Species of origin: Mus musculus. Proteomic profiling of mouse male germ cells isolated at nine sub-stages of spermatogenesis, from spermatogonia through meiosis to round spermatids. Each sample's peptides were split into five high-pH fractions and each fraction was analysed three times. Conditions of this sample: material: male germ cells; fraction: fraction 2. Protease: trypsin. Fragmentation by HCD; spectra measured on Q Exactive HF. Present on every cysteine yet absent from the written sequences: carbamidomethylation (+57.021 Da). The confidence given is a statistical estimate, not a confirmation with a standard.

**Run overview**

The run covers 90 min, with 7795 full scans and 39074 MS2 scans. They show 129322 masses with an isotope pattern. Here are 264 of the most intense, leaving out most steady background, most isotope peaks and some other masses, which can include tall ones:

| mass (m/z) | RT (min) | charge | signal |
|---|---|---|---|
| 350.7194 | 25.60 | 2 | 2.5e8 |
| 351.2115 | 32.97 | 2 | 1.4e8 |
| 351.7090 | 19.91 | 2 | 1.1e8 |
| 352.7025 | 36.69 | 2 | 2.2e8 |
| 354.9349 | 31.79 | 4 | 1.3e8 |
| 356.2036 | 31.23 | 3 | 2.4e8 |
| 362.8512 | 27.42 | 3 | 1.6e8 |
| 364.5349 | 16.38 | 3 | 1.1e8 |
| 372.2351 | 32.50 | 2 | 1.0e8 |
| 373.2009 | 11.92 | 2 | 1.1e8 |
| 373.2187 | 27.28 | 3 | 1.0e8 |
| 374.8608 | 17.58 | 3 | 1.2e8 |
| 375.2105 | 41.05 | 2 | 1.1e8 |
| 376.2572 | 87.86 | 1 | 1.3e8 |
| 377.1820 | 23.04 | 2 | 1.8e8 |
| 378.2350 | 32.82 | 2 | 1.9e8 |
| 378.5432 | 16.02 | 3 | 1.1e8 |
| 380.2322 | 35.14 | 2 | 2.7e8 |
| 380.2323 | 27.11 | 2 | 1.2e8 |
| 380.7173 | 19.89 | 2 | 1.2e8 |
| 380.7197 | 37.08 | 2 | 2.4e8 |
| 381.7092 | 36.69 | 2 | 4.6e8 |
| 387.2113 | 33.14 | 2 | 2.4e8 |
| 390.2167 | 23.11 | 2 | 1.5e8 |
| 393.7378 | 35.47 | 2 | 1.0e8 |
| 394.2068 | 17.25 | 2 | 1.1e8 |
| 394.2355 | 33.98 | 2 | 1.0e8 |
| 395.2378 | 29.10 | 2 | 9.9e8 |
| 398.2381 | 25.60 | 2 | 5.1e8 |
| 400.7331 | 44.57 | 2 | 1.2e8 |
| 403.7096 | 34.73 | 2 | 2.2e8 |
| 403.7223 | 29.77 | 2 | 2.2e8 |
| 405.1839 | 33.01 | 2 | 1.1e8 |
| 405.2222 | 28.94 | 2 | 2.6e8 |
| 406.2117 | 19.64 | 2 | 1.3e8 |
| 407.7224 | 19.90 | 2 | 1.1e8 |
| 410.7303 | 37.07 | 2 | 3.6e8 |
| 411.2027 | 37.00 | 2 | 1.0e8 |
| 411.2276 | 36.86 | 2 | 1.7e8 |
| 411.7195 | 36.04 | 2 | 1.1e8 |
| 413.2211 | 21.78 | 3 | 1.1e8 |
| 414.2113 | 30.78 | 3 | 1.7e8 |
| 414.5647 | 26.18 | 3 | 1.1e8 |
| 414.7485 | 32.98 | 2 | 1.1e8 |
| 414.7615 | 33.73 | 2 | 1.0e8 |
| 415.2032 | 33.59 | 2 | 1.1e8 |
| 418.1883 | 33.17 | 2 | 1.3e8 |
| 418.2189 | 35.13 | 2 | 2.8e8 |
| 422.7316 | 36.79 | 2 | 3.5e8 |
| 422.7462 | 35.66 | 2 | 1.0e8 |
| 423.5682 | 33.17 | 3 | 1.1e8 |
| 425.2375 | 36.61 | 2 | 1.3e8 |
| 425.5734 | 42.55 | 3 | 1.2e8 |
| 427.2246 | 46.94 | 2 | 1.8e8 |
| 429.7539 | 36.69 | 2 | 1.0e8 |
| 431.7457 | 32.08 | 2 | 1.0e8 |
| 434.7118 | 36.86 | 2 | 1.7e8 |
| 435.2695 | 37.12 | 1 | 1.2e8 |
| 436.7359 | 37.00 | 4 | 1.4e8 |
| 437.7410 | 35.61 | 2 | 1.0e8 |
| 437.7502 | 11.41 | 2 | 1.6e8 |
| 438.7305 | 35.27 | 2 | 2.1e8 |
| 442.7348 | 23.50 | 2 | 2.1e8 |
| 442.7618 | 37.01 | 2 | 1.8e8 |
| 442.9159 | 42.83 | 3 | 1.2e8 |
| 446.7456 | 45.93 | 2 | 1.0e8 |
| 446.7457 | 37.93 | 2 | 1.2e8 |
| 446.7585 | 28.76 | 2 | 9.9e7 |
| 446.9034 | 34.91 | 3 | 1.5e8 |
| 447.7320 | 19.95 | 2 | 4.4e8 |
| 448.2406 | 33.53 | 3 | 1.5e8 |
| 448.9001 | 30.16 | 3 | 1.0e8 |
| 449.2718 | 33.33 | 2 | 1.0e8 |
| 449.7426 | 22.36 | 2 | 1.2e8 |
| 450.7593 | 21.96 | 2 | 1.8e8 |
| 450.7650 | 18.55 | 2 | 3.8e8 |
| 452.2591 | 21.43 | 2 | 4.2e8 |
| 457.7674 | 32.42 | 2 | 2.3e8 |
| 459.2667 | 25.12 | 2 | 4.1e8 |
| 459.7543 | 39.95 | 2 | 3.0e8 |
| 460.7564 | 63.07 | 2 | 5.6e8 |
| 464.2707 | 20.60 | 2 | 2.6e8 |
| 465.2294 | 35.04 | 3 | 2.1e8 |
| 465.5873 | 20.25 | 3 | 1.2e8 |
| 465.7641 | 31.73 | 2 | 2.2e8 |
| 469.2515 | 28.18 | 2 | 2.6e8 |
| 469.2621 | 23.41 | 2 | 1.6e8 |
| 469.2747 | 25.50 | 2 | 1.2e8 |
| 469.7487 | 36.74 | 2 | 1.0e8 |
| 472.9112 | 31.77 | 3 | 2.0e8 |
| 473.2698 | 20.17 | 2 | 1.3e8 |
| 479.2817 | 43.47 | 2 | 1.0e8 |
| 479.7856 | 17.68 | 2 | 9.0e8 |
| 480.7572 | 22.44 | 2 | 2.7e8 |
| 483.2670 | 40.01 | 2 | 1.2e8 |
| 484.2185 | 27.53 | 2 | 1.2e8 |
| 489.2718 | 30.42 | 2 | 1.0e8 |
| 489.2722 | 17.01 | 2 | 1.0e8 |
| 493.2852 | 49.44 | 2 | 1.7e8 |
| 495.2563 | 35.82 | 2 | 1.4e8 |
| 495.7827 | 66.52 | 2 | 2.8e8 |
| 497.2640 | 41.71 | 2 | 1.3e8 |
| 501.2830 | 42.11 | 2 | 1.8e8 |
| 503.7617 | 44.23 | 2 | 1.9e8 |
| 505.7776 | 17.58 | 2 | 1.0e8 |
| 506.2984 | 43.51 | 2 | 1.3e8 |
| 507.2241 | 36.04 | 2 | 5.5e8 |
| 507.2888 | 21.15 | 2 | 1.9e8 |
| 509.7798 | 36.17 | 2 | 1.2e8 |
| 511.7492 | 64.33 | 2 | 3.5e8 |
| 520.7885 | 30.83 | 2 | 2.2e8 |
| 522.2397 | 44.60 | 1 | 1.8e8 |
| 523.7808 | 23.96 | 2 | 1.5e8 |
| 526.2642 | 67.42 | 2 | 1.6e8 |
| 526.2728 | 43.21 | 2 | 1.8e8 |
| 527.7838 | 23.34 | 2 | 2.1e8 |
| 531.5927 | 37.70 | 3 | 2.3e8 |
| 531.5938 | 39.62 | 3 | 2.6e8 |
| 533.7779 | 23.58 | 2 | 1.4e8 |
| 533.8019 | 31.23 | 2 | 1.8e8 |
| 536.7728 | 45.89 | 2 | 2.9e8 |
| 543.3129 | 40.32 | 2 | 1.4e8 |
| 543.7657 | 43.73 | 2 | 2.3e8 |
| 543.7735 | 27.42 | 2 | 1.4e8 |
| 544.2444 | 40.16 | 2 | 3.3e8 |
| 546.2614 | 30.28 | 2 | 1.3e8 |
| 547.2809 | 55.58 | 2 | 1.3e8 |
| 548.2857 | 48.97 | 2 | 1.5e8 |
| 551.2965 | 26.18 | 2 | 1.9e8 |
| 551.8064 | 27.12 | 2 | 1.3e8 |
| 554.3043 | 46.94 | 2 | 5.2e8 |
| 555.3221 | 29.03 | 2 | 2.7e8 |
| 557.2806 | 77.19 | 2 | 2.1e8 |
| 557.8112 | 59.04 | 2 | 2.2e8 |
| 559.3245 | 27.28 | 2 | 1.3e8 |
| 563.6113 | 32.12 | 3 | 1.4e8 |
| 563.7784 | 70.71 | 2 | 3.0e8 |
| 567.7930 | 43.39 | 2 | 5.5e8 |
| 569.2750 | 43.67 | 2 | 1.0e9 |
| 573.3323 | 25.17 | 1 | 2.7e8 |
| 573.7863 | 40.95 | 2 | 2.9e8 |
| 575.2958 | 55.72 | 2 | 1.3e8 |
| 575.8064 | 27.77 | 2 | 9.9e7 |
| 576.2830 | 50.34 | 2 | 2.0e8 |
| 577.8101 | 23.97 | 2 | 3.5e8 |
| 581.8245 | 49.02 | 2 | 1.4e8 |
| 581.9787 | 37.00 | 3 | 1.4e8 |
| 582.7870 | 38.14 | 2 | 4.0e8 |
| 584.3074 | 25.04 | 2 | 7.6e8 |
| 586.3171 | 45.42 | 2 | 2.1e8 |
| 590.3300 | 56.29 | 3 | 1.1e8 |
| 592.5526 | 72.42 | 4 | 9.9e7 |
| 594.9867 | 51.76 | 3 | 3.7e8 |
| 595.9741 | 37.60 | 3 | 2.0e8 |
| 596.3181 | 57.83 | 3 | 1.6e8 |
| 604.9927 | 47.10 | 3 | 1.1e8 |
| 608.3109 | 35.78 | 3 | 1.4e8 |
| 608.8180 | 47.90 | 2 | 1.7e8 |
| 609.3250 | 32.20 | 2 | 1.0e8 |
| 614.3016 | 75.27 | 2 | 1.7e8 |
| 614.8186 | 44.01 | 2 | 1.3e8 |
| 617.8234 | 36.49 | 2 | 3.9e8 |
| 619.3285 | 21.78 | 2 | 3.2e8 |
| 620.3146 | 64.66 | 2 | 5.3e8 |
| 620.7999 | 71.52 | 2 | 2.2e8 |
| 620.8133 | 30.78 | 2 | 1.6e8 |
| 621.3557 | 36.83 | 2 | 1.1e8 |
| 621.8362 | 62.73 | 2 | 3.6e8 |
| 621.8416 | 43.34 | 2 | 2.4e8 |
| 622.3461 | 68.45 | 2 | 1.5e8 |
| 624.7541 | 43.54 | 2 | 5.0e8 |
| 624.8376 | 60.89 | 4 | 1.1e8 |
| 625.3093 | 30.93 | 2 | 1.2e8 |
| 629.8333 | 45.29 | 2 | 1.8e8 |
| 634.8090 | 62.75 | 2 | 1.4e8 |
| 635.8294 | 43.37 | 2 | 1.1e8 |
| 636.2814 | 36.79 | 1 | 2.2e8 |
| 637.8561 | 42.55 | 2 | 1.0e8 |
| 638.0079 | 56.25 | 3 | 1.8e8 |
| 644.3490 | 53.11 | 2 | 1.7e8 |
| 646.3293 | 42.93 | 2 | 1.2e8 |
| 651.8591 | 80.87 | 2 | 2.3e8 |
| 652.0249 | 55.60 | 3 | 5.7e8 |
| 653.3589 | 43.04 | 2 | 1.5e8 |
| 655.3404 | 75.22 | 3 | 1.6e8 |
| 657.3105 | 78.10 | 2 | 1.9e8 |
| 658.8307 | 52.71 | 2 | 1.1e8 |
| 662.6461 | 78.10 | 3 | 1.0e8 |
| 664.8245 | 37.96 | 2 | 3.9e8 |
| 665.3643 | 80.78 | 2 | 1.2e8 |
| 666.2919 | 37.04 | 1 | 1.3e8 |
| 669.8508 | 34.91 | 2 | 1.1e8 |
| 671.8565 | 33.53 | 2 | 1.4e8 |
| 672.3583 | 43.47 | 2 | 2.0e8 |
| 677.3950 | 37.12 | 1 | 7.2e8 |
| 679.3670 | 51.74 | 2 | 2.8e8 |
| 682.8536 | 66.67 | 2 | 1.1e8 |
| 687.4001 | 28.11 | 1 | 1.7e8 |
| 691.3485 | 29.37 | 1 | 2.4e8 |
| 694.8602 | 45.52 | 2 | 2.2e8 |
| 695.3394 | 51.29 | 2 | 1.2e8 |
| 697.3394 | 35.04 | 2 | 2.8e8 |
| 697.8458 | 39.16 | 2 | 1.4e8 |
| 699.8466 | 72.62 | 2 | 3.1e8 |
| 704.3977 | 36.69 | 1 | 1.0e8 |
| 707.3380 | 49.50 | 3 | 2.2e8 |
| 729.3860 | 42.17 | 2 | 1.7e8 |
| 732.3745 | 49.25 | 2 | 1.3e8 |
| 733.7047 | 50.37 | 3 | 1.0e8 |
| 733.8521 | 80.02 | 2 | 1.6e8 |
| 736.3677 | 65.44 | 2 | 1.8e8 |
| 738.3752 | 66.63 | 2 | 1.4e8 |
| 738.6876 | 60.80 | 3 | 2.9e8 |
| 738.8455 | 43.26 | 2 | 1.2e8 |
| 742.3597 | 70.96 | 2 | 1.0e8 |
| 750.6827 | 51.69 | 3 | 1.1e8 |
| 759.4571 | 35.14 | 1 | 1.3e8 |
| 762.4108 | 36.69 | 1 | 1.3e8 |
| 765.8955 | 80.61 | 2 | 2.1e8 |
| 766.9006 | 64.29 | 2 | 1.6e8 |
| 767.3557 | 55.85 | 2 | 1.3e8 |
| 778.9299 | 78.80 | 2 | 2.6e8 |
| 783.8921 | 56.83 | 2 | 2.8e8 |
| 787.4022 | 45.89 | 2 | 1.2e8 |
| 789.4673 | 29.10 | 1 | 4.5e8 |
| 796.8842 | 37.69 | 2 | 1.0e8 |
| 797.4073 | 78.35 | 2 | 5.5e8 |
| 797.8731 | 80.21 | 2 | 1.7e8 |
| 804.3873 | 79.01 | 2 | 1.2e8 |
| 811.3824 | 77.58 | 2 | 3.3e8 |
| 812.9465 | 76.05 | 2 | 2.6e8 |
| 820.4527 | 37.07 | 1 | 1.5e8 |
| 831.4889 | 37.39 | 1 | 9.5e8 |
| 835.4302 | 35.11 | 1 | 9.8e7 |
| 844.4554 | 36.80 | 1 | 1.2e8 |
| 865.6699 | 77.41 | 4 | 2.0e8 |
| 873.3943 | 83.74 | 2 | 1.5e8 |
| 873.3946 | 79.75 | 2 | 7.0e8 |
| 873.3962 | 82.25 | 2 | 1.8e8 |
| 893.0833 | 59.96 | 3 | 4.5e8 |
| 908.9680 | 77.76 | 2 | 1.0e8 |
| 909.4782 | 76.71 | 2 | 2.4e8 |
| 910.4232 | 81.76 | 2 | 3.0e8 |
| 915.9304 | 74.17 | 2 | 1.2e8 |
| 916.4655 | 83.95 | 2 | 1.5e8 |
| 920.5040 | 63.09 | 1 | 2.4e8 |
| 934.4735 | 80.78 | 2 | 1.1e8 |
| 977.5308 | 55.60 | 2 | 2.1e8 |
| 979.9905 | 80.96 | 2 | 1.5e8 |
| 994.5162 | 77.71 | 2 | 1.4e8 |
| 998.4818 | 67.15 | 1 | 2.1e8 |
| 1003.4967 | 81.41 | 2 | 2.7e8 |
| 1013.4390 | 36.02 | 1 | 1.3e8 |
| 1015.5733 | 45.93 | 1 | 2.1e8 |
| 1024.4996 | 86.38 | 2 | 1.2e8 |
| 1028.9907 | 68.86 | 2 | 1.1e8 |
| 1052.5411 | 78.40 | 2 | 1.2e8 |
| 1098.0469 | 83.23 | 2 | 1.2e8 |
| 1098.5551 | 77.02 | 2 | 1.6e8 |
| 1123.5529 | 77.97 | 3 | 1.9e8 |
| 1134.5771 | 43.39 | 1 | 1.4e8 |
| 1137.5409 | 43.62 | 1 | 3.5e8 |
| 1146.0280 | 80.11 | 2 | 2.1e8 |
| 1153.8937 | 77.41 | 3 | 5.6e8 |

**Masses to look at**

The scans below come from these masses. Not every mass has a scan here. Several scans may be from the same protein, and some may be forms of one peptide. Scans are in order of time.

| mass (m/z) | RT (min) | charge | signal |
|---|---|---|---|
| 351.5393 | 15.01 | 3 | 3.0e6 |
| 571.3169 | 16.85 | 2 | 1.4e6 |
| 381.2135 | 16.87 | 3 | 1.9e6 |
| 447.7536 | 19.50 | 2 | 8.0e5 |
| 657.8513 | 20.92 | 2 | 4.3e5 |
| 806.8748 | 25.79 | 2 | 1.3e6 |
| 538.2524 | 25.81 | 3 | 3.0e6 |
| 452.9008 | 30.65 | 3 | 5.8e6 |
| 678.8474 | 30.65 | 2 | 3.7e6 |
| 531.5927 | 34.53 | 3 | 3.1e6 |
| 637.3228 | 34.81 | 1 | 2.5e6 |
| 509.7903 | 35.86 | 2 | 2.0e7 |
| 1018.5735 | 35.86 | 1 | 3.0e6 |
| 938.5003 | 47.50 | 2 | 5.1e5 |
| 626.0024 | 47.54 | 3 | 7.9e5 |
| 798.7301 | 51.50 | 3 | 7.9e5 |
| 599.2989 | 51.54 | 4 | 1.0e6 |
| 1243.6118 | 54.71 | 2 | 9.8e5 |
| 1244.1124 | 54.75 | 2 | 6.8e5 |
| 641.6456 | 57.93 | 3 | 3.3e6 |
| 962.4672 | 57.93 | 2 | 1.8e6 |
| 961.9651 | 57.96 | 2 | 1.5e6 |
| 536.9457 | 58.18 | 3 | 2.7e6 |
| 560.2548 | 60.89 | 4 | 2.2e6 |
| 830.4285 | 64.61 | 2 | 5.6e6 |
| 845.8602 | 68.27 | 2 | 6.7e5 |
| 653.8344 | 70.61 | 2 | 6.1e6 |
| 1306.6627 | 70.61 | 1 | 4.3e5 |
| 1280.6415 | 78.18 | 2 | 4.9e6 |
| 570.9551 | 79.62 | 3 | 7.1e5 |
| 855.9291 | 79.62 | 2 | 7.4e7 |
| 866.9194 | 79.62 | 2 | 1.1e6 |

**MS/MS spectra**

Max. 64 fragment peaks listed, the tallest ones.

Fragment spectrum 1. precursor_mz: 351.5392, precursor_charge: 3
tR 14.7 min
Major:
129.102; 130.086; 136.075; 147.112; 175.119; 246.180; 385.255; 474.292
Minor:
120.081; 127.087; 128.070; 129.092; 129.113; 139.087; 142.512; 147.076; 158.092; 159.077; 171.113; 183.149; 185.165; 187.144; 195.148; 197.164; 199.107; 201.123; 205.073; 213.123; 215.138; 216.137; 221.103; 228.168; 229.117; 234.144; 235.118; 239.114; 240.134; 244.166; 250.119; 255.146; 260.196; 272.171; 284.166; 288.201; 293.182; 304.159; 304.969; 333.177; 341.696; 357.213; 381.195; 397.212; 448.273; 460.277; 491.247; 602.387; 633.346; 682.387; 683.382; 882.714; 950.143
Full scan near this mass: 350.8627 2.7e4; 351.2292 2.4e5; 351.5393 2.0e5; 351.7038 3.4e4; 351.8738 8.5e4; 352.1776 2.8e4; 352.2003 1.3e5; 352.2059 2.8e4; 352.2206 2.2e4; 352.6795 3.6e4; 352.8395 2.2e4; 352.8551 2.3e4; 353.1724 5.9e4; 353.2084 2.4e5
Proposed sequence: not identified

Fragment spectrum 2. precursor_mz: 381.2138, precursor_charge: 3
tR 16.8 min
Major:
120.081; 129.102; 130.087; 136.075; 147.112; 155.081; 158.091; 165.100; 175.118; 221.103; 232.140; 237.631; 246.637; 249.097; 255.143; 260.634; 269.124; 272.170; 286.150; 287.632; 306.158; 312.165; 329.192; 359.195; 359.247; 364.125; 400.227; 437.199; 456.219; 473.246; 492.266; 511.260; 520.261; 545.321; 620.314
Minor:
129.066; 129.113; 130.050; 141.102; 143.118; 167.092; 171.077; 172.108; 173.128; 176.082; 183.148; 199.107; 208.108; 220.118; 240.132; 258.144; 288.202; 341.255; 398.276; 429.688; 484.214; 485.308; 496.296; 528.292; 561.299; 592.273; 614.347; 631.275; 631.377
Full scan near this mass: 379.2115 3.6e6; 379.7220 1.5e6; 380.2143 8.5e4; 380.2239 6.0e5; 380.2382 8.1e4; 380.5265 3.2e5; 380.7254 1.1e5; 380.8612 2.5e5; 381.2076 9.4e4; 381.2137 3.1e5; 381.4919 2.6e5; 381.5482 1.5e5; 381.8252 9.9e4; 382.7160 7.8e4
Proposed sequence: KLVGSEQAPGR, 99%
Protein: Rab-like protein 6 (Rabl6, Q5U3K5)
Matched peaks: R immonium 129.113, y(1)-NH3 158.091, y(3)++ 165.100, y(1) 175.118, y(2) 232.140, y(3)-NH3 312.165, y(3) 329.192, b(3) 341.255, b(4) 398.276, y(4) 400.227, b(5) 485.308, y(5)-NH3 511.260, y(5) 528.292, b(6) 614.347

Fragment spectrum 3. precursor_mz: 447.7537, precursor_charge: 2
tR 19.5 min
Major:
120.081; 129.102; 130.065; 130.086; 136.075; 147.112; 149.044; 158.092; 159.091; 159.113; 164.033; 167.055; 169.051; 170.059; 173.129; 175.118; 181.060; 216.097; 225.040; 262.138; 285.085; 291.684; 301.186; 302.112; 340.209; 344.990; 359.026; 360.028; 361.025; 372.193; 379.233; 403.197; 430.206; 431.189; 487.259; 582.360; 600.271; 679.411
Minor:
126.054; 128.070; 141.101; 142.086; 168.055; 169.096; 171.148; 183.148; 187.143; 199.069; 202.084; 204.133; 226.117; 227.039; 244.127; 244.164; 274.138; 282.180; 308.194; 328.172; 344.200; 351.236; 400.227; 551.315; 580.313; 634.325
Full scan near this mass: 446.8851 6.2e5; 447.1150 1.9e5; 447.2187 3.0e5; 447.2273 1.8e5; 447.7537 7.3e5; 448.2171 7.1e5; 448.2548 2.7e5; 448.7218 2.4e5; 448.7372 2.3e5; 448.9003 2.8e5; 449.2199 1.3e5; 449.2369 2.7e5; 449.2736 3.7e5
Proposed sequence: SQPPLAPGK, 98%
Protein: AT-rich interactive domain-containing protein 1B (Arid1b, E9Q4N7)
Matched peaks: y(1)-H2O 129.102, y(1)-NH3 130.086, y(1) 147.112, b(2)-NH3 199.069, y(2) 204.133, b(2) 216.097, internal APG 226.117, internal PLA 282.180, y(6)++ 291.684, y(3) 301.186, internal PPL 308.194, y(7)++ 340.209, internal PPLA 379.233, y(6) 582.360, y(7) 679.411

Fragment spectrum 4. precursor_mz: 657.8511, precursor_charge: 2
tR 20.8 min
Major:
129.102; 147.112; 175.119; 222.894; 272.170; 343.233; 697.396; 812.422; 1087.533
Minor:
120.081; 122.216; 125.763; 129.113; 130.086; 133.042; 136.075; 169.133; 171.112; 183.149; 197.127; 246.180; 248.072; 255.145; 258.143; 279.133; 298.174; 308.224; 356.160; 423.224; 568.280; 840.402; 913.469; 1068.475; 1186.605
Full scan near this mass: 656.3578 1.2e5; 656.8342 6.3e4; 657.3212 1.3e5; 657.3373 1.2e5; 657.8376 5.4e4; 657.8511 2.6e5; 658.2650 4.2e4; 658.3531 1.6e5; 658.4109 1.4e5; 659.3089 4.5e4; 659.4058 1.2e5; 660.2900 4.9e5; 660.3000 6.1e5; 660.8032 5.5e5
Proposed sequence: KVSSTN(deam)NTPIPR, 98%
Protein: Meiosis-specific coiled-coil domain-containing protein MEIOC (Meioc, A2AG06)
Matched peaks: R immonium 129.113, y(1) 175.119, y(2)-NH3 255.145, y(2) 272.170, b(3)-NH3 298.174, y(6) 697.396, y(7) 812.422, y(8) 913.469, y(10) 1087.533, y(11) 1186.605

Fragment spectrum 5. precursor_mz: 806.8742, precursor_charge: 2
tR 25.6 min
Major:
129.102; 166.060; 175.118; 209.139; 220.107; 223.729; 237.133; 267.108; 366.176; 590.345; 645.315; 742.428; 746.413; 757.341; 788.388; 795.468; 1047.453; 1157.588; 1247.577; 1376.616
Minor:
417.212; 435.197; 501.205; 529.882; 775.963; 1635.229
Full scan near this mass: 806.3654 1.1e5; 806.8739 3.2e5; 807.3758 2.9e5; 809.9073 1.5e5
Proposed sequence: VHESINSSNPMNQR, 99%
Protein: Meiosis-specific coiled-coil domain-containing protein MEIOC (Meioc, A2AG06)
Matched peaks: y(1) 175.118, a(2) 209.139, b(2) 237.133, internal HE 267.108, b(3) 366.176, b(4)-H2O 435.197, y(5) 645.315, y(13)++ 757.341, y(9) 1047.453, y(11) 1247.577, y(12) 1376.616

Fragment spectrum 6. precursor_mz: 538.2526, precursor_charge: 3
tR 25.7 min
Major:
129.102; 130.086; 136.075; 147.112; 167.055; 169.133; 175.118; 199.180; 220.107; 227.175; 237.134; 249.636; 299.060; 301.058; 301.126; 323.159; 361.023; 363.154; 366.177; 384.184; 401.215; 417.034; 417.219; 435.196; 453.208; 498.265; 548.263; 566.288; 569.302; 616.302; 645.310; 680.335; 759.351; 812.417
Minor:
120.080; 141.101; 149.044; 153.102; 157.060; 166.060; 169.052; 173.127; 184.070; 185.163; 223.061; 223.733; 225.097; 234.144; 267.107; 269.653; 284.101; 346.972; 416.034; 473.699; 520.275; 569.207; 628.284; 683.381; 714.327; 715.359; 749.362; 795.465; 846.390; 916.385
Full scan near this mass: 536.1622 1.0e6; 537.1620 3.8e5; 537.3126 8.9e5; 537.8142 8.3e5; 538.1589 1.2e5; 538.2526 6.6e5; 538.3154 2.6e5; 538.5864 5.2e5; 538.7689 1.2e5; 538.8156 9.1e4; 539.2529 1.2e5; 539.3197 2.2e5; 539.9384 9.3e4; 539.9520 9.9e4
Same neutral mass as scan 5, in a different charge state and at about the same time. Recurring here: scan 5's b(2), b(3), y(1) and y(5).
Proposed sequence: VHESINSSNPMNQR, 99%
Protein: Meiosis-specific coiled-coil domain-containing protein MEIOC (Meioc, A2AG06)
Matched peaks: y(1) 175.118, b(2) 237.134, y(5)++ 323.159, b(3) 366.177, b(7)++ 384.184, y(3) 417.219, b(4)-H2O 435.196, b(4) 453.208, y(4) 548.263, b(5) 566.288, y(5)-NH3 628.284, y(5) 645.310, b(6) 680.335, b(7)-H2O 749.362, y(6) 759.351, y(7) 846.390, y(8)-NH3 916.385

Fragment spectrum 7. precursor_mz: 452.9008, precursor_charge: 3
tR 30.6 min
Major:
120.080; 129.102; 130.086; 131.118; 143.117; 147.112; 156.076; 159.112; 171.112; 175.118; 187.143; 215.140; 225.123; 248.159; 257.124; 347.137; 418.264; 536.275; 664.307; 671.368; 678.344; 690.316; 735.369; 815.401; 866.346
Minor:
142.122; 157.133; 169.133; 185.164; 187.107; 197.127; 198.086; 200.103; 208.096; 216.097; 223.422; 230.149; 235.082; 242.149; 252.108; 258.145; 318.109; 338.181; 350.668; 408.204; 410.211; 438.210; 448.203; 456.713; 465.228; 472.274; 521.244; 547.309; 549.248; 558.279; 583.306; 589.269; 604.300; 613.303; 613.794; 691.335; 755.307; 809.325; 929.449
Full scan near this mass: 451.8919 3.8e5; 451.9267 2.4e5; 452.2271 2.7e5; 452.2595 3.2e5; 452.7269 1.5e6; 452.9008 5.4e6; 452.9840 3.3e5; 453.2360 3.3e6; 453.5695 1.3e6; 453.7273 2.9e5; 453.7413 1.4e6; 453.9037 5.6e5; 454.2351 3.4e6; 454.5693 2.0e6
Proposed sequence: IQSVNHMEGLTK, 99%
Protein: Meiosis-specific coiled-coil domain-containing protein MEIOC (Meioc, A2AG06)
Matched peaks: y(1)-H2O 129.102, y(1)-NH3 130.086, y(1) 147.112, b(2)-NH3 225.123, y(2)-H2O 230.149, b(2) 242.149, y(2) 248.159, internal MEG 318.109, y(7)++ 408.204, y(4) 418.264, internal SVNH 438.210, y(8)-NH3++ 456.713, y(8)++ 465.228, y(5) 547.309, y(10)++ 558.279, y(11)-H2O++ 613.303, y(11)-NH3++ 613.794, y(6) 678.344, y(7) 815.401, y(8) 929.449

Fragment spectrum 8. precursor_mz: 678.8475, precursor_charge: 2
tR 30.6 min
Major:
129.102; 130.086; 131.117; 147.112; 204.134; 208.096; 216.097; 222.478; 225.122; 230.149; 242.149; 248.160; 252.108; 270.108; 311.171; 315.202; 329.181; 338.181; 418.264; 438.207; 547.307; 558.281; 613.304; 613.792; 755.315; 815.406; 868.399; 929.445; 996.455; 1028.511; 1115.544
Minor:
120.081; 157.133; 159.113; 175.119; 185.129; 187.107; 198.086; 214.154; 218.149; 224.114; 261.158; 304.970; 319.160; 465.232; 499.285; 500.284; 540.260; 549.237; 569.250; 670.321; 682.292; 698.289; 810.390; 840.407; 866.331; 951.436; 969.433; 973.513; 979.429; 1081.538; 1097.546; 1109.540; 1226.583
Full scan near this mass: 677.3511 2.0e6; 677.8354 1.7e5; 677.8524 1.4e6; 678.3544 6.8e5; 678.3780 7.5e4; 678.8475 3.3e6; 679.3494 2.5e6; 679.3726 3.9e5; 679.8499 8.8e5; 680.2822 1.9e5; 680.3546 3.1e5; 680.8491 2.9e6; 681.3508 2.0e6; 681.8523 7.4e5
Same neutral mass as scan 7, at another charge and at about the same time. The peaks in common include scan 7's y(1), y(2), y(4), y(5), y(7), y(8), y(8)++ and y(10)++.
Proposed sequence: IQSVNHMEGLTK, 99%
Protein: Meiosis-specific coiled-coil domain-containing protein MEIOC (Meioc, A2AG06)
Matched peaks: y(1)-H2O 129.102, y(1)-NH3 130.086, y(1) 147.112, internal SV-CO 159.113, internal SV 187.107, internal QS-H2O 198.086, a(2) 214.154, internal QS 216.097, internal NH-CO 224.114, b(2)-NH3 225.122, y(2)-H2O 230.149, b(2) 242.149, y(2) 248.160, internal NH 252.108, b(3)-H2O 311.171, b(3) 329.181, y(4) 418.264, internal SVNH 438.207, y(8)++ 465.232, y(5) 547.307, y(10)++ 558.281, y(11)-H2O++ 613.304, y(11)-NH3++ 613.792, b(7) 810.390, y(7) 815.406, y(8) 929.445, b(9)-NH3 979.429, b(9) 996.455, y(9) 1028.511, a(10) 1081.538, y(10)-H2O 1097.546, b(10) 1109.540, y(10) 1115.544, y(11)-NH3 1226.583

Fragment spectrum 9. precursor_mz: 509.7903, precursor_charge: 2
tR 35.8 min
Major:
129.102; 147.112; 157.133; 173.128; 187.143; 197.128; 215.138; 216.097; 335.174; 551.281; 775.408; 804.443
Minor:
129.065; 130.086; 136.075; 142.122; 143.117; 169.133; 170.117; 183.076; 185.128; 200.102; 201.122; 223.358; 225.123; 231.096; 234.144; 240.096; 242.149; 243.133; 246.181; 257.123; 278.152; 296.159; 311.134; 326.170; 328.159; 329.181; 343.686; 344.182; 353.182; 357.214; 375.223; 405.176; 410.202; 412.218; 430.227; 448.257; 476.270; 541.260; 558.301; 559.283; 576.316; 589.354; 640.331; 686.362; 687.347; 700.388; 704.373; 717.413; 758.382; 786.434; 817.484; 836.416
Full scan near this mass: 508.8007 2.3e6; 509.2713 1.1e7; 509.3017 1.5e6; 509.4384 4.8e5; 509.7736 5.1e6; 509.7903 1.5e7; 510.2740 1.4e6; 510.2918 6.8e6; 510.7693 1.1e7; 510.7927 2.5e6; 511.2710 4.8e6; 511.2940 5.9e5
Proposed sequence: TISQLTEVK, 99%
Protein: Synaptonemal complex protein 1 (Sycp1, Q62209)
Matched peaks: y(1)-H2O 129.102, y(1)-NH3 130.086, y(1) 147.112, internal IS-CO 173.128, a(2) 187.143, b(2)-H2O 197.128, internal IS 201.122, b(2) 215.138, internal SQ 216.097, internal TE 231.096, internal QL 242.149, y(2) 246.181, internal LTE-H2O 326.170, internal ISQ 329.181, internal LTE 344.182, y(3)-H2O 357.214, y(3) 375.223, b(4)-H2O 412.218, b(4) 430.227, y(4) 476.270, y(5) 589.354, y(6)-NH3 700.388, y(6) 717.413, y(7)-H2O 786.434, y(7) 804.443
Likely co-fragmented peptide: EIAQQLGMK, charge 2, m/z 509.27; its peaks: b(2) 243.133, y(2) 278.152, y(3) 335.174, y(4) 448.257, y(5) 576.316, y(6) 704.373, y(7) 775.408

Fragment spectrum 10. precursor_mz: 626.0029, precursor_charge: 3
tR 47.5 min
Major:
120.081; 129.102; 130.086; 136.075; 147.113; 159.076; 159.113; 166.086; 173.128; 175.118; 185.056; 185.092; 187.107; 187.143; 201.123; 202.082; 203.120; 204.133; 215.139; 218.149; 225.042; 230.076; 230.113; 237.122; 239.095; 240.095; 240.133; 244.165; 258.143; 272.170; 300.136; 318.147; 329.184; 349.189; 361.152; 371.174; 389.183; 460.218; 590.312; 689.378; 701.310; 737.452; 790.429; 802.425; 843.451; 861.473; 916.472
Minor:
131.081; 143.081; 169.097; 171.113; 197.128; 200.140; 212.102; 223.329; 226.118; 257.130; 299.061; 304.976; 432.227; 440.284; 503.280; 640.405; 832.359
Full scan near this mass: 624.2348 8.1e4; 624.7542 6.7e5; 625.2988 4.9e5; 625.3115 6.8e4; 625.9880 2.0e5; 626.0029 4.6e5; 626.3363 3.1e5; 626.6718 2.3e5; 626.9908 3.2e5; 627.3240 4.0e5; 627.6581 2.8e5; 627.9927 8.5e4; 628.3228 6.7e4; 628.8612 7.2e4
Proposed sequence: KTLLGSSDNVATVSNIEK, 90%
Protein: Soluble lamin-associated protein of 75 kDa (Fam169a, Q5XG69)
Matched peaks: y(1)-H2O 129.102, y(1)-NH3 130.086, y(1) 147.113, y(2)-H2O 258.143, y(4) 503.280, y(5) 590.312, y(6) 689.378, y(7) 790.429, b(8) 802.425, y(8)-H2O 843.451, y(8) 861.473, b(9) 916.472

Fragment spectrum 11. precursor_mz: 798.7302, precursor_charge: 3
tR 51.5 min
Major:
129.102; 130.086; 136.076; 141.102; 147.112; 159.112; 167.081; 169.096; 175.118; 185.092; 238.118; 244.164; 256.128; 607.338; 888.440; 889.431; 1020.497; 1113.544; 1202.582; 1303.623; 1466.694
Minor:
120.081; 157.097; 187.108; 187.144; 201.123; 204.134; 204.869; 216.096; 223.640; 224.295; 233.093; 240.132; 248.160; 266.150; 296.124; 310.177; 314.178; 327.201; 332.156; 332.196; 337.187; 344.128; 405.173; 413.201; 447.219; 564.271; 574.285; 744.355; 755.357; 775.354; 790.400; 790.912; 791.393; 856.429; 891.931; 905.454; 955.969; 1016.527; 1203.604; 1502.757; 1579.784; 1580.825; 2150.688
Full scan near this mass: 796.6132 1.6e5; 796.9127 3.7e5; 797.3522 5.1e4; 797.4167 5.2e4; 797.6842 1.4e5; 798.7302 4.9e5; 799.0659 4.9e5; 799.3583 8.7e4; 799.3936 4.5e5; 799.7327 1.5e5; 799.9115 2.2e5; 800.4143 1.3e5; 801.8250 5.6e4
Proposed sequence: APSVETMVLYTGEKPSEKDQGK, 99%
Protein: Large ribosomal subunit protein bL32m (Mrpl32, Q9DCI9)
Matched peaks: y(1)-H2O 129.102, y(1)-NH3 130.086, Y immonium 136.076, a(2) 141.102, y(1) 147.112, internal PS-CO 157.097, internal PS-H2O 167.081, b(2) 169.096, internal PS 185.092, y(2)-NH3 187.108, y(2) 204.134, internal TM 233.093, b(3)-H2O 238.118, b(3) 256.128, y(3) 332.196, b(4)-H2O 337.187, internal PSVE 413.201, y(4) 447.219, y(14)++ 790.400, y(7) 791.393, y(8) 888.440, y(16)++ 905.454, y(17)++ 955.969, y(9) 1016.527, y(18)++ 1020.497, y(20)++ 1113.544, y(11) 1202.582, y(12) 1303.623, y(13) 1466.694, y(14) 1579.784

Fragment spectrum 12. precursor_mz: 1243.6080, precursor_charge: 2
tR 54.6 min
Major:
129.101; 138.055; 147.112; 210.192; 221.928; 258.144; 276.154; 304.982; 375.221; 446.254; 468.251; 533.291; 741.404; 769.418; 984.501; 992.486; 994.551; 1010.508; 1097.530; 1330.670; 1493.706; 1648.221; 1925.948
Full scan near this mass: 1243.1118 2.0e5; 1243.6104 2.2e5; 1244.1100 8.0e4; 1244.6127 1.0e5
Proposed sequence: RPVDTSISQQAFYSGESVSAVEK with an M+1 precursor, 90%
Protein: Meiosis-specific coiled-coil domain-containing protein MEIOC (Meioc, A2AG06)
Matched peaks: y(1)-H2O 129.101, y(1) 147.112, y(2)-H2O 258.144, y(2) 276.154, y(3) 375.221, y(4) 446.254, b(4) 468.251, y(5) 533.291, b(7) 769.418, b(9) 984.501, y(10) 992.486, b(12) 1330.670, b(13) 1493.706

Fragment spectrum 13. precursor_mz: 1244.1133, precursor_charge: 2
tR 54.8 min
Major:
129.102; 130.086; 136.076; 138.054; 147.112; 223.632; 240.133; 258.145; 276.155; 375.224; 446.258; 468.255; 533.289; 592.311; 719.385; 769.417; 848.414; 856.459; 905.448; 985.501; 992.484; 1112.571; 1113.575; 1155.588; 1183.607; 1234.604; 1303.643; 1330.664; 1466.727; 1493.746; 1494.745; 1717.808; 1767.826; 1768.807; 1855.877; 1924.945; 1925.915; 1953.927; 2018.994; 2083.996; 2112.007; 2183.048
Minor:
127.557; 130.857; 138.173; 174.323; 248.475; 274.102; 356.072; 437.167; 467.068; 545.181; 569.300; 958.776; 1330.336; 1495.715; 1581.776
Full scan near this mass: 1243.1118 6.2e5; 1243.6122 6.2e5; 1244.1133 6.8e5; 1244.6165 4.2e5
Proposed sequence: RPVDTSISQQAFYSGESVSAVEK with an M+2 precursor, 99%
Protein: Meiosis-specific coiled-coil domain-containing protein MEIOC (Meioc, A2AG06)
Matched peaks: y(1)-H2O 129.102, y(1)-NH3 130.086, Y immonium 136.076, y(1) 147.112, y(2)-H2O 258.145, internal SGE 274.102, y(2) 276.155, y(3) 375.224, internal YSGE 437.167, y(4) 446.258, b(4) 468.255, y(5) 533.289, b(5) 569.300, b(11)++ 592.311, y(7) 719.385, b(7) 769.417, b(8) 856.459, y(9) 905.448, y(10) 992.484, b(10) 1112.571, b(10) isotope 1113.575, b(11) 1183.607, parent-NH3++ 1234.604, b(12) 1330.664, b(13) 1493.746, b(13) isotope 1494.745

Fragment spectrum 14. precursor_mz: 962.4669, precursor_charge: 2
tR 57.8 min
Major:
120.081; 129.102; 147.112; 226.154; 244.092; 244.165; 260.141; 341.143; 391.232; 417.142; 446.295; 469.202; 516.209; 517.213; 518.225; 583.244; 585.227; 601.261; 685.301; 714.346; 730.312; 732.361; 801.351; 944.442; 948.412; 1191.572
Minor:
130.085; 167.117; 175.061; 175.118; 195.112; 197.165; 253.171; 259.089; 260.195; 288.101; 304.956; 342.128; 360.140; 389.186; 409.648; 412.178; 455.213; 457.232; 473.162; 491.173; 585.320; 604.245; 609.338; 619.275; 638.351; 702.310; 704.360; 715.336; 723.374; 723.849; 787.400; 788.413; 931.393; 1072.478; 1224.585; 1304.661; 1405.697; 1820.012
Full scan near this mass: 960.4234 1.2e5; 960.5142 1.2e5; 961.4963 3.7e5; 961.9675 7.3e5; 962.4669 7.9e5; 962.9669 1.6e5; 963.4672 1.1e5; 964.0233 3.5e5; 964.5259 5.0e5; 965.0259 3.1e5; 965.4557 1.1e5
Proposed sequence: KMEETIPDQQNFAFPK with an M+1 precursor, 99%
Protein: Meiosis-specific coiled-coil domain-containing protein MEIOC (Meioc, A2AG06)
Matched peaks: F immonium 120.081, y(1)-H2O 129.102, y(1)-NH3 130.085, y(1) 147.112, y(2)-H2O 226.154, internal DQ 244.092, y(2) 244.165, internal EE 259.089, b(2) 260.141, internal PDQ 341.143, internal EET-H2O 342.128, internal EET 360.140, b(3) 389.186, y(3) 391.232, internal PDQQ 469.202, b(4) 518.225, internal PDQQN 583.244, b(5)-H2O 601.261, y(5) 609.338, b(5) 619.275, a(6) 704.360, b(6)-H2O 714.346, b(6)-NH3 715.336, y(6) 723.374, internal PDQQNF 730.312, b(6) 732.361, b(8) 944.442, b(9) 1072.478, y(10) 1191.572, y(11) 1304.661, y(12) 1405.697

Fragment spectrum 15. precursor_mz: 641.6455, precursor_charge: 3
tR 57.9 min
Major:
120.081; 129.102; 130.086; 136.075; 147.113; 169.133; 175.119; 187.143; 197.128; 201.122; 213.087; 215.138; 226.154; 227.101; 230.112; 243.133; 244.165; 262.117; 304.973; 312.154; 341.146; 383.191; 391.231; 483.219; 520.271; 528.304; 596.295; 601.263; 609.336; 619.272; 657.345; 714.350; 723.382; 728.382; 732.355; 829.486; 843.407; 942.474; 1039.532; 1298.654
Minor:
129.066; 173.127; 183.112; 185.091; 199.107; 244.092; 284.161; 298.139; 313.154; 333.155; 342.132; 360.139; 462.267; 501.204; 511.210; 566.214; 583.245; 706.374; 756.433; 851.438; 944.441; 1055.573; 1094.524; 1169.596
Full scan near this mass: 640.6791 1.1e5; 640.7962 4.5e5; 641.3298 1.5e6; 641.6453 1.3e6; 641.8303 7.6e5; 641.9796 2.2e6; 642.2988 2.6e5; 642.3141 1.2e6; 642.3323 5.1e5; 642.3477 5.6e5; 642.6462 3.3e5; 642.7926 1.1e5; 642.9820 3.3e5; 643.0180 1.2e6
Proposed sequence: KMEETIPDQQNFAFPK, 99%
Protein: Meiosis-specific coiled-coil domain-containing protein MEIOC (Meioc, A2AG06)
Matched peaks: F immonium 120.081, y(1)-H2O 129.102, y(1)-NH3 130.086, y(1) 147.113, y(2)-H2O 226.154, y(2) 244.165, internal NFA 333.155, internal PDQ 341.146, internal EET 360.139, y(3) 391.231, y(4) 462.267, b(4)-NH3 501.204, internal PDQQN 583.245, y(10)++ 596.295, b(5)-H2O 601.263, y(5) 609.336, b(5) 619.272, b(6)-H2O 714.350, y(6) 723.382, b(6) 732.355, y(7) 851.438, b(8) 944.441, y(9) 1094.524
Likely co-fragmented peptide: EIPVDAPWQAR, charge 2, m/z 641.33; its peaks: y(1) 175.119, b(2) 243.133, y(5) 657.345, y(6) 728.382, y(7) 843.407, y(8) 942.474, y(9) 1039.532

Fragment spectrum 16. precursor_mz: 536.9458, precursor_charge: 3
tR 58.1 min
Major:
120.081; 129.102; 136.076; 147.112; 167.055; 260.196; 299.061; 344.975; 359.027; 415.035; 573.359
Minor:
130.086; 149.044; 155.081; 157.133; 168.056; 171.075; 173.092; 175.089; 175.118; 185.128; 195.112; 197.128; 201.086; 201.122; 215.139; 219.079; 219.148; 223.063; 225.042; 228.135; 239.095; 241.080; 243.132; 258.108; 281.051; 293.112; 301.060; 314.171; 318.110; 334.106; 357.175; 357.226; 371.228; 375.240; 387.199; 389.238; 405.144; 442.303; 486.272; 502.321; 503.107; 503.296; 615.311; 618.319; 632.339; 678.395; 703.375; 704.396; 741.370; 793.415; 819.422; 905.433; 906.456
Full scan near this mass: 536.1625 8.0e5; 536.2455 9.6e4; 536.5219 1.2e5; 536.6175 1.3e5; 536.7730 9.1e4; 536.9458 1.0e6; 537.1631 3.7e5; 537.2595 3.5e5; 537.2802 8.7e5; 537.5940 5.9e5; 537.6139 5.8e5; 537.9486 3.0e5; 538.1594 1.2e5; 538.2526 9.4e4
Proposed sequence: KFVQEASDMALELK, 99%
Protein: Synaptonemal complex protein 1 (Sycp1, Q62209)
Matched peaks: F immonium 120.081, y(1)-H2O 129.102, y(1)-NH3 130.086, y(1) 147.112, y(2) 260.196, internal ALE 314.171, internal DMA 318.110, internal SDM 334.106, internal VQE 357.175, b(3)-H2O 357.226, y(3)-H2O 371.228, b(3) 375.240, y(3) 389.238, internal ASDM 405.144, b(4)-NH3 486.272, y(4) 502.321, b(4) 503.296, y(5) 573.359, b(5)-NH3 615.311, b(5) 632.339, b(6) 703.375, y(6) 704.396, y(7) 819.422, b(8) 905.433, y(8) 906.456

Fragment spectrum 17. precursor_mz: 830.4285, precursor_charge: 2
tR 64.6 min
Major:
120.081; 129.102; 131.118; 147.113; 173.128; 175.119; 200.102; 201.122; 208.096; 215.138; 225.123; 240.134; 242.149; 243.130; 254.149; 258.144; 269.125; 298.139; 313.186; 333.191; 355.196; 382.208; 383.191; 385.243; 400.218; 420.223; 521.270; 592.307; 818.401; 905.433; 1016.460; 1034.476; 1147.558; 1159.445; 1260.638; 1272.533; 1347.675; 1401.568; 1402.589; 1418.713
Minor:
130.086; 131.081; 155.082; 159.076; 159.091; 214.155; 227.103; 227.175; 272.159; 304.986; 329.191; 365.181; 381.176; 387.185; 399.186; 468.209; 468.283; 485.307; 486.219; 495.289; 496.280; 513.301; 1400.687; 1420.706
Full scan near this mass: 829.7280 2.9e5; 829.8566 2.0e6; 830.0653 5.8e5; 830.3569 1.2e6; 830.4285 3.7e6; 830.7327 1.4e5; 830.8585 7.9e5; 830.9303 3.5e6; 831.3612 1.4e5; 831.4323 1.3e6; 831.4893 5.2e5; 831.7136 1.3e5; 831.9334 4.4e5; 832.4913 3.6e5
Proposed sequence: IQASLLESPEATSWK, 99%
Protein: Synaptonemal complex protein 1 (Sycp1, Q62209)
Matched peaks: y(1)-H2O 129.102, y(1)-NH3 130.086, internal AS-CO 131.081, y(1) 147.113, internal AS 159.076, W immonium 159.091, internal SL-CO 173.128, internal QA 200.102, internal SL 201.122, a(2) 214.155, b(2)-NH3 225.123, internal PE 227.103, internal LL 227.175, b(2) 242.149, internal ASL-H2O 254.149, internal ASL 272.159, internal PEA 298.139, b(3) 313.186, y(2) 333.191, b(4)-H2O 382.208, b(4)-NH3 383.191, internal ASLL 385.243, internal PEAT 399.186, b(4) 400.218, y(3) 420.223, a(5) 485.307, internal PEATS 486.219, b(5)-H2O 495.289, b(5)-NH3 496.280, b(5) 513.301, y(4) 521.270, y(5) 592.307, y(7) 818.401, y(8) 905.433, y(9)-H2O 1016.460, y(9) 1034.476, y(10) 1147.558, y(11) 1260.638, y(12) 1347.675, y(13) 1418.713

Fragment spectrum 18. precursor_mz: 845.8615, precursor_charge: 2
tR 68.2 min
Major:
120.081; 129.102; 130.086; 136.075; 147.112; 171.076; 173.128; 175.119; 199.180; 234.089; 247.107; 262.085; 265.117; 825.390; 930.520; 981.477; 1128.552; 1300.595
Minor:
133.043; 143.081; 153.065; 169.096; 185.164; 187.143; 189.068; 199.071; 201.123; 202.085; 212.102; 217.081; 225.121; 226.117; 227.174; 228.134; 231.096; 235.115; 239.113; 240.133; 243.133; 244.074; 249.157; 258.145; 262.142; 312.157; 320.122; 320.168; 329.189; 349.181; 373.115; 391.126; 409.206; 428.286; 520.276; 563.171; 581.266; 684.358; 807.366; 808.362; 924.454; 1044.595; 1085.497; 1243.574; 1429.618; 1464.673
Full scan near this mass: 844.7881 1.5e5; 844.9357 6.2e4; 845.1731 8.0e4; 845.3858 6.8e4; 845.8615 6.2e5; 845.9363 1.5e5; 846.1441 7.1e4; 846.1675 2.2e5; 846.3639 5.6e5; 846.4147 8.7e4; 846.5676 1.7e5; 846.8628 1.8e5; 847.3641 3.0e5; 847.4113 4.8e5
Proposed sequence: CTEGDFGVPFTMSSR, 99%
Protein: Synaptonemal complex protein 1 (Sycp1, Q62209)
Matched peaks: F immonium 120.081, a(1) 133.043, y(1) 175.119, internal TE 231.096, a(2) 234.089, b(2)-H2O 244.074, b(2) 262.085, internal GDF 320.122, y(3) 349.181, b(3)-H2O 373.115, b(3) 391.126, b(5) 563.171, y(5) 581.266, y(7)-H2O 807.366, y(7)-NH3 808.362, y(7) 825.390, y(8) 924.454, y(9) 981.477, y(10) 1128.552, y(11) 1243.574, y(12) 1300.595, y(13) 1429.618

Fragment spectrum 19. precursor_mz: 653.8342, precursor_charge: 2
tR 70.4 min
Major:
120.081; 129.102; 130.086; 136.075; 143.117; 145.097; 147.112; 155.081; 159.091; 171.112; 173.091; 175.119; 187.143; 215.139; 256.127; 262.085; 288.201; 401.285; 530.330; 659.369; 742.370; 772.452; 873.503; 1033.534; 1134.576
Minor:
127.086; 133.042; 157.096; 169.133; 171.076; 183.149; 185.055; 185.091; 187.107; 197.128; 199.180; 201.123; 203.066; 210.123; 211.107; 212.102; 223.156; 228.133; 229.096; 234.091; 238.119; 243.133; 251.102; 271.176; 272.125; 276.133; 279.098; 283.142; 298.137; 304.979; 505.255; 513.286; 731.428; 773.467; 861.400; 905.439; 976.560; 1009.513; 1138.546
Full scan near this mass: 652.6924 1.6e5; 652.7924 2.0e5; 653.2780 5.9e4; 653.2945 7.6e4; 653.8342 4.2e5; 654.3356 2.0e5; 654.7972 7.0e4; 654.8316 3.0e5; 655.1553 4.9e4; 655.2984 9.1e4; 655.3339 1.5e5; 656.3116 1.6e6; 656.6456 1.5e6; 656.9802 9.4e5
Proposed sequence: ATTCTLEELLR, 99%
Protein: Synaptonemal complex protein 1 (Sycp1, Q62209)
Matched peaks: C(cam) immonium 133.042, a(2) 145.097, b(2)-H2O 155.081, b(2) 173.091, y(1) 175.119, internal TL-CO 187.143, internal TL-H2O 197.128, internal TL 215.139, internal TC-CO 234.091, internal LE 243.133, b(3)-H2O 256.127, internal TC 262.085, y(2)-NH3 271.176, y(2) 288.201, y(3) 401.285, y(4) 530.330, y(5) 659.369, y(6) 772.452, y(7) 873.503, y(8) 1033.534, y(9) 1134.576

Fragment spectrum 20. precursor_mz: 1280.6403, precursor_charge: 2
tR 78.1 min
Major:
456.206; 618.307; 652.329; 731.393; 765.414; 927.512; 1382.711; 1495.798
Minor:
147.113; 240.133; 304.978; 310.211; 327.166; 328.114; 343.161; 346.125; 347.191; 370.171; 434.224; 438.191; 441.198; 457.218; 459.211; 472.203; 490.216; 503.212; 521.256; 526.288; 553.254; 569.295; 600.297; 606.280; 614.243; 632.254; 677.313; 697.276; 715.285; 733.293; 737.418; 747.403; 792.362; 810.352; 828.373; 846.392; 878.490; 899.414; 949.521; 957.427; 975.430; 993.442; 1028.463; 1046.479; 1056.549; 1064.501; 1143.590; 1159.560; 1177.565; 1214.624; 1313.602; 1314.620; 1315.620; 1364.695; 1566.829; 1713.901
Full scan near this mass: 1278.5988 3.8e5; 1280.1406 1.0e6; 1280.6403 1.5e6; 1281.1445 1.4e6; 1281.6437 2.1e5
Proposed sequence: none found

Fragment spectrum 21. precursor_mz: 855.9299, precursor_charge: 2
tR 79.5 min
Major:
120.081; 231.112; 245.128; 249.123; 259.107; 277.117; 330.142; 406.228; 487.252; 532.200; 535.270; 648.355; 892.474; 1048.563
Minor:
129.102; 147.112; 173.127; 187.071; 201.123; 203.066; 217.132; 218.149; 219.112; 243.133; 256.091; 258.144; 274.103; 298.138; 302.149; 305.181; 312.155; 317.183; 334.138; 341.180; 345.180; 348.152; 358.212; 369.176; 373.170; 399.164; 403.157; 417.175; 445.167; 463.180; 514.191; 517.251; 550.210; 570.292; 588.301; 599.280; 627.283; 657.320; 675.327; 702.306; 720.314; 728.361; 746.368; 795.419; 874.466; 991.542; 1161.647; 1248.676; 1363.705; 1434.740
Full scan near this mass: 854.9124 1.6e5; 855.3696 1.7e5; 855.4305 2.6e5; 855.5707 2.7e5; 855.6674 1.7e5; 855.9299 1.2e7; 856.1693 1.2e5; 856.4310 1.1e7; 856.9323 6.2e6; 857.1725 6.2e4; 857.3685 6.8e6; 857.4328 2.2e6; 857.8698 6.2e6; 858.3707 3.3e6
Proposed sequence: EFADSLGVPFLETSAK, 99%
Protein: Ras-related protein Rab-1B (Rab1b, Q9D1G1)
Matched peaks: F immonium 120.081, y(1)-H2O 129.102, y(1) 147.112, internal AD 187.071, y(2)-NH3 201.123, internal DS 203.066, internal PF-CO 217.132, y(2) 218.149, internal FA 219.112, internal LE 243.133, internal PF 245.128, a(2) 249.123, internal ADS-H2O 256.091, internal SLG 258.144, b(2)-H2O 259.107, internal ADS 274.103, b(2) 277.117, y(3) 305.181, b(3)-H2O 330.142, internal FAD 334.138, b(3) 348.152, internal PFL 358.212, internal DSLG 373.170, y(4) 406.228, b(4)-H2O 445.167, b(4) 463.180, internal PFLE 487.252, b(5)-H2O 532.200, y(5) 535.270, b(5) 550.210, internal PFLET 588.301, y(6) 648.355, internal PFLETS 675.327, b(7)-H2O 702.306, b(7) 720.314, y(7) 795.419, y(8)-H2O 874.466, y(8) 892.474, y(9) 991.542, y(10) 1048.563, y(11) 1161.647, y(12) 1248.676, y(13) 1363.705, y(14) 1434.740

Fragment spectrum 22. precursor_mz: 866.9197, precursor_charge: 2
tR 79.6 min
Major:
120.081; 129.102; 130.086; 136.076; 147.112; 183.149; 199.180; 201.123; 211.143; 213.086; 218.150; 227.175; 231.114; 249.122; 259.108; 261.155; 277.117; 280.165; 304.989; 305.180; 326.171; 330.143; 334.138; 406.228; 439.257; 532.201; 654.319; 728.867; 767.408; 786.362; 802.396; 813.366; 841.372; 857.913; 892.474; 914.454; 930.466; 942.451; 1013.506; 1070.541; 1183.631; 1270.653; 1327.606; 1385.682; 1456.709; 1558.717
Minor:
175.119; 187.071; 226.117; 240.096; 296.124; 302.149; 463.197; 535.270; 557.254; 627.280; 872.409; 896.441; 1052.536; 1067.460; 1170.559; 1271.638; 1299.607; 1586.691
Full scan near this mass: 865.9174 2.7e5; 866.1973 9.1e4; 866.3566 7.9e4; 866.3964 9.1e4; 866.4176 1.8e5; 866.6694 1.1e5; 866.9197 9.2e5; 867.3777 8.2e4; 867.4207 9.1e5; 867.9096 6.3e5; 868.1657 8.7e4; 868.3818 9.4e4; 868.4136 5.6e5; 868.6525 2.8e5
Proposed sequence: no reliable match

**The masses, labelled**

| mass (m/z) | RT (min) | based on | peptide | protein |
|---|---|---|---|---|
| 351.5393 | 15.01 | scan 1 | unknown | - |
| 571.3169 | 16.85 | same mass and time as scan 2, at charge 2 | KLVGSEQAPGR | Rabl6 |
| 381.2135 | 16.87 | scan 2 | KLVGSEQAPGR | Rabl6 |
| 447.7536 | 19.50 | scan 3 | SQPPLAPGK | Arid1b |
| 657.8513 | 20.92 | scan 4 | KVSSTN(deam)NTPIPR | Meioc |
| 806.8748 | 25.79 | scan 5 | VHESINSSNPMNQR | Meioc |
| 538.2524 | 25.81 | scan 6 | VHESINSSNPMNQR | Meioc |
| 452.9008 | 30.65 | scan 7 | IQSVNHMEGLTK | Meioc |
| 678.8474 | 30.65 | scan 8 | IQSVNHMEGLTK | Meioc |
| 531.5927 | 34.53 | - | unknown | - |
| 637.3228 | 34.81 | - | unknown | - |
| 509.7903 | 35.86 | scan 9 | TISQLTEVK | Sycp1 |
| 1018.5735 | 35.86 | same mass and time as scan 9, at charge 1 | TISQLTEVK | Sycp1 |
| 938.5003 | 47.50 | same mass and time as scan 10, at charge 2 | KTLLGSSDNVATVSNIEK | Fam169a |
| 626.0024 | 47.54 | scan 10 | KTLLGSSDNVATVSNIEK | Fam169a |
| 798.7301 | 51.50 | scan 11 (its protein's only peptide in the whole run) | APSVETMVLYTGEKPSEKDQGK | Mrpl32 (rests on one peptide) |
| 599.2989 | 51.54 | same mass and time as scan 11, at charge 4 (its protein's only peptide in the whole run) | APSVETMVLYTGEKPSEKDQGK | Mrpl32 (rests on one peptide) |
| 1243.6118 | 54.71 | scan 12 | RPVDTSISQQAFYSGESVSAVEK with an M+1 precursor | Meioc |
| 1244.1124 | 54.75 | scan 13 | RPVDTSISQQAFYSGESVSAVEK with an M+2 precursor | Meioc |
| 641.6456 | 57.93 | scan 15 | KMEETIPDQQNFAFPK | Meioc |
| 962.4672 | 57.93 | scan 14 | KMEETIPDQQNFAFPK with an M+1 precursor | Meioc |
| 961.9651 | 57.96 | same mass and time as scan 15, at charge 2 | KMEETIPDQQNFAFPK | Meioc |
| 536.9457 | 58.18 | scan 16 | KFVQEASDMALELK | Sycp1 |
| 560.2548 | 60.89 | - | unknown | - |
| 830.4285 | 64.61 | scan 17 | IQASLLESPEATSWK | Sycp1 |
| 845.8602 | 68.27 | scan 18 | CTEGDFGVPFTMSSR | Sycp1 |
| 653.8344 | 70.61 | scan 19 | ATTCTLEELLR | Sycp1 |
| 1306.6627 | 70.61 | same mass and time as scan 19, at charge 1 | ATTCTLEELLR | Sycp1 |
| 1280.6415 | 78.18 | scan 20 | unknown | - |
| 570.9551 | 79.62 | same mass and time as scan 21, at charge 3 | EFADSLGVPFLETSAK | Rab1b |
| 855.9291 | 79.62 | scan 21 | EFADSLGVPFLETSAK | Rab1b |
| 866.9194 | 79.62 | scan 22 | unknown | - |

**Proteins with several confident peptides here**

- Scans 4, 5, 6, 7, 8, 12, 13, 14 and 15: 5 peptides of Meiosis-specific coiled-coil domain-containing protein MEIOC (Meioc, A2AG06). These scans cover residues 189-211, 386-401, 562-573, 797-808 and 946-959 of its 965 residues.
- Scans 9, 16, 17, 18 and 19: 5 peptides of Synaptonemal complex protein 1 (Sycp1, Q62209). These scans cover residues 41-55, 348-356, 379-389, 526-539 and 813-827 of its 993 residues.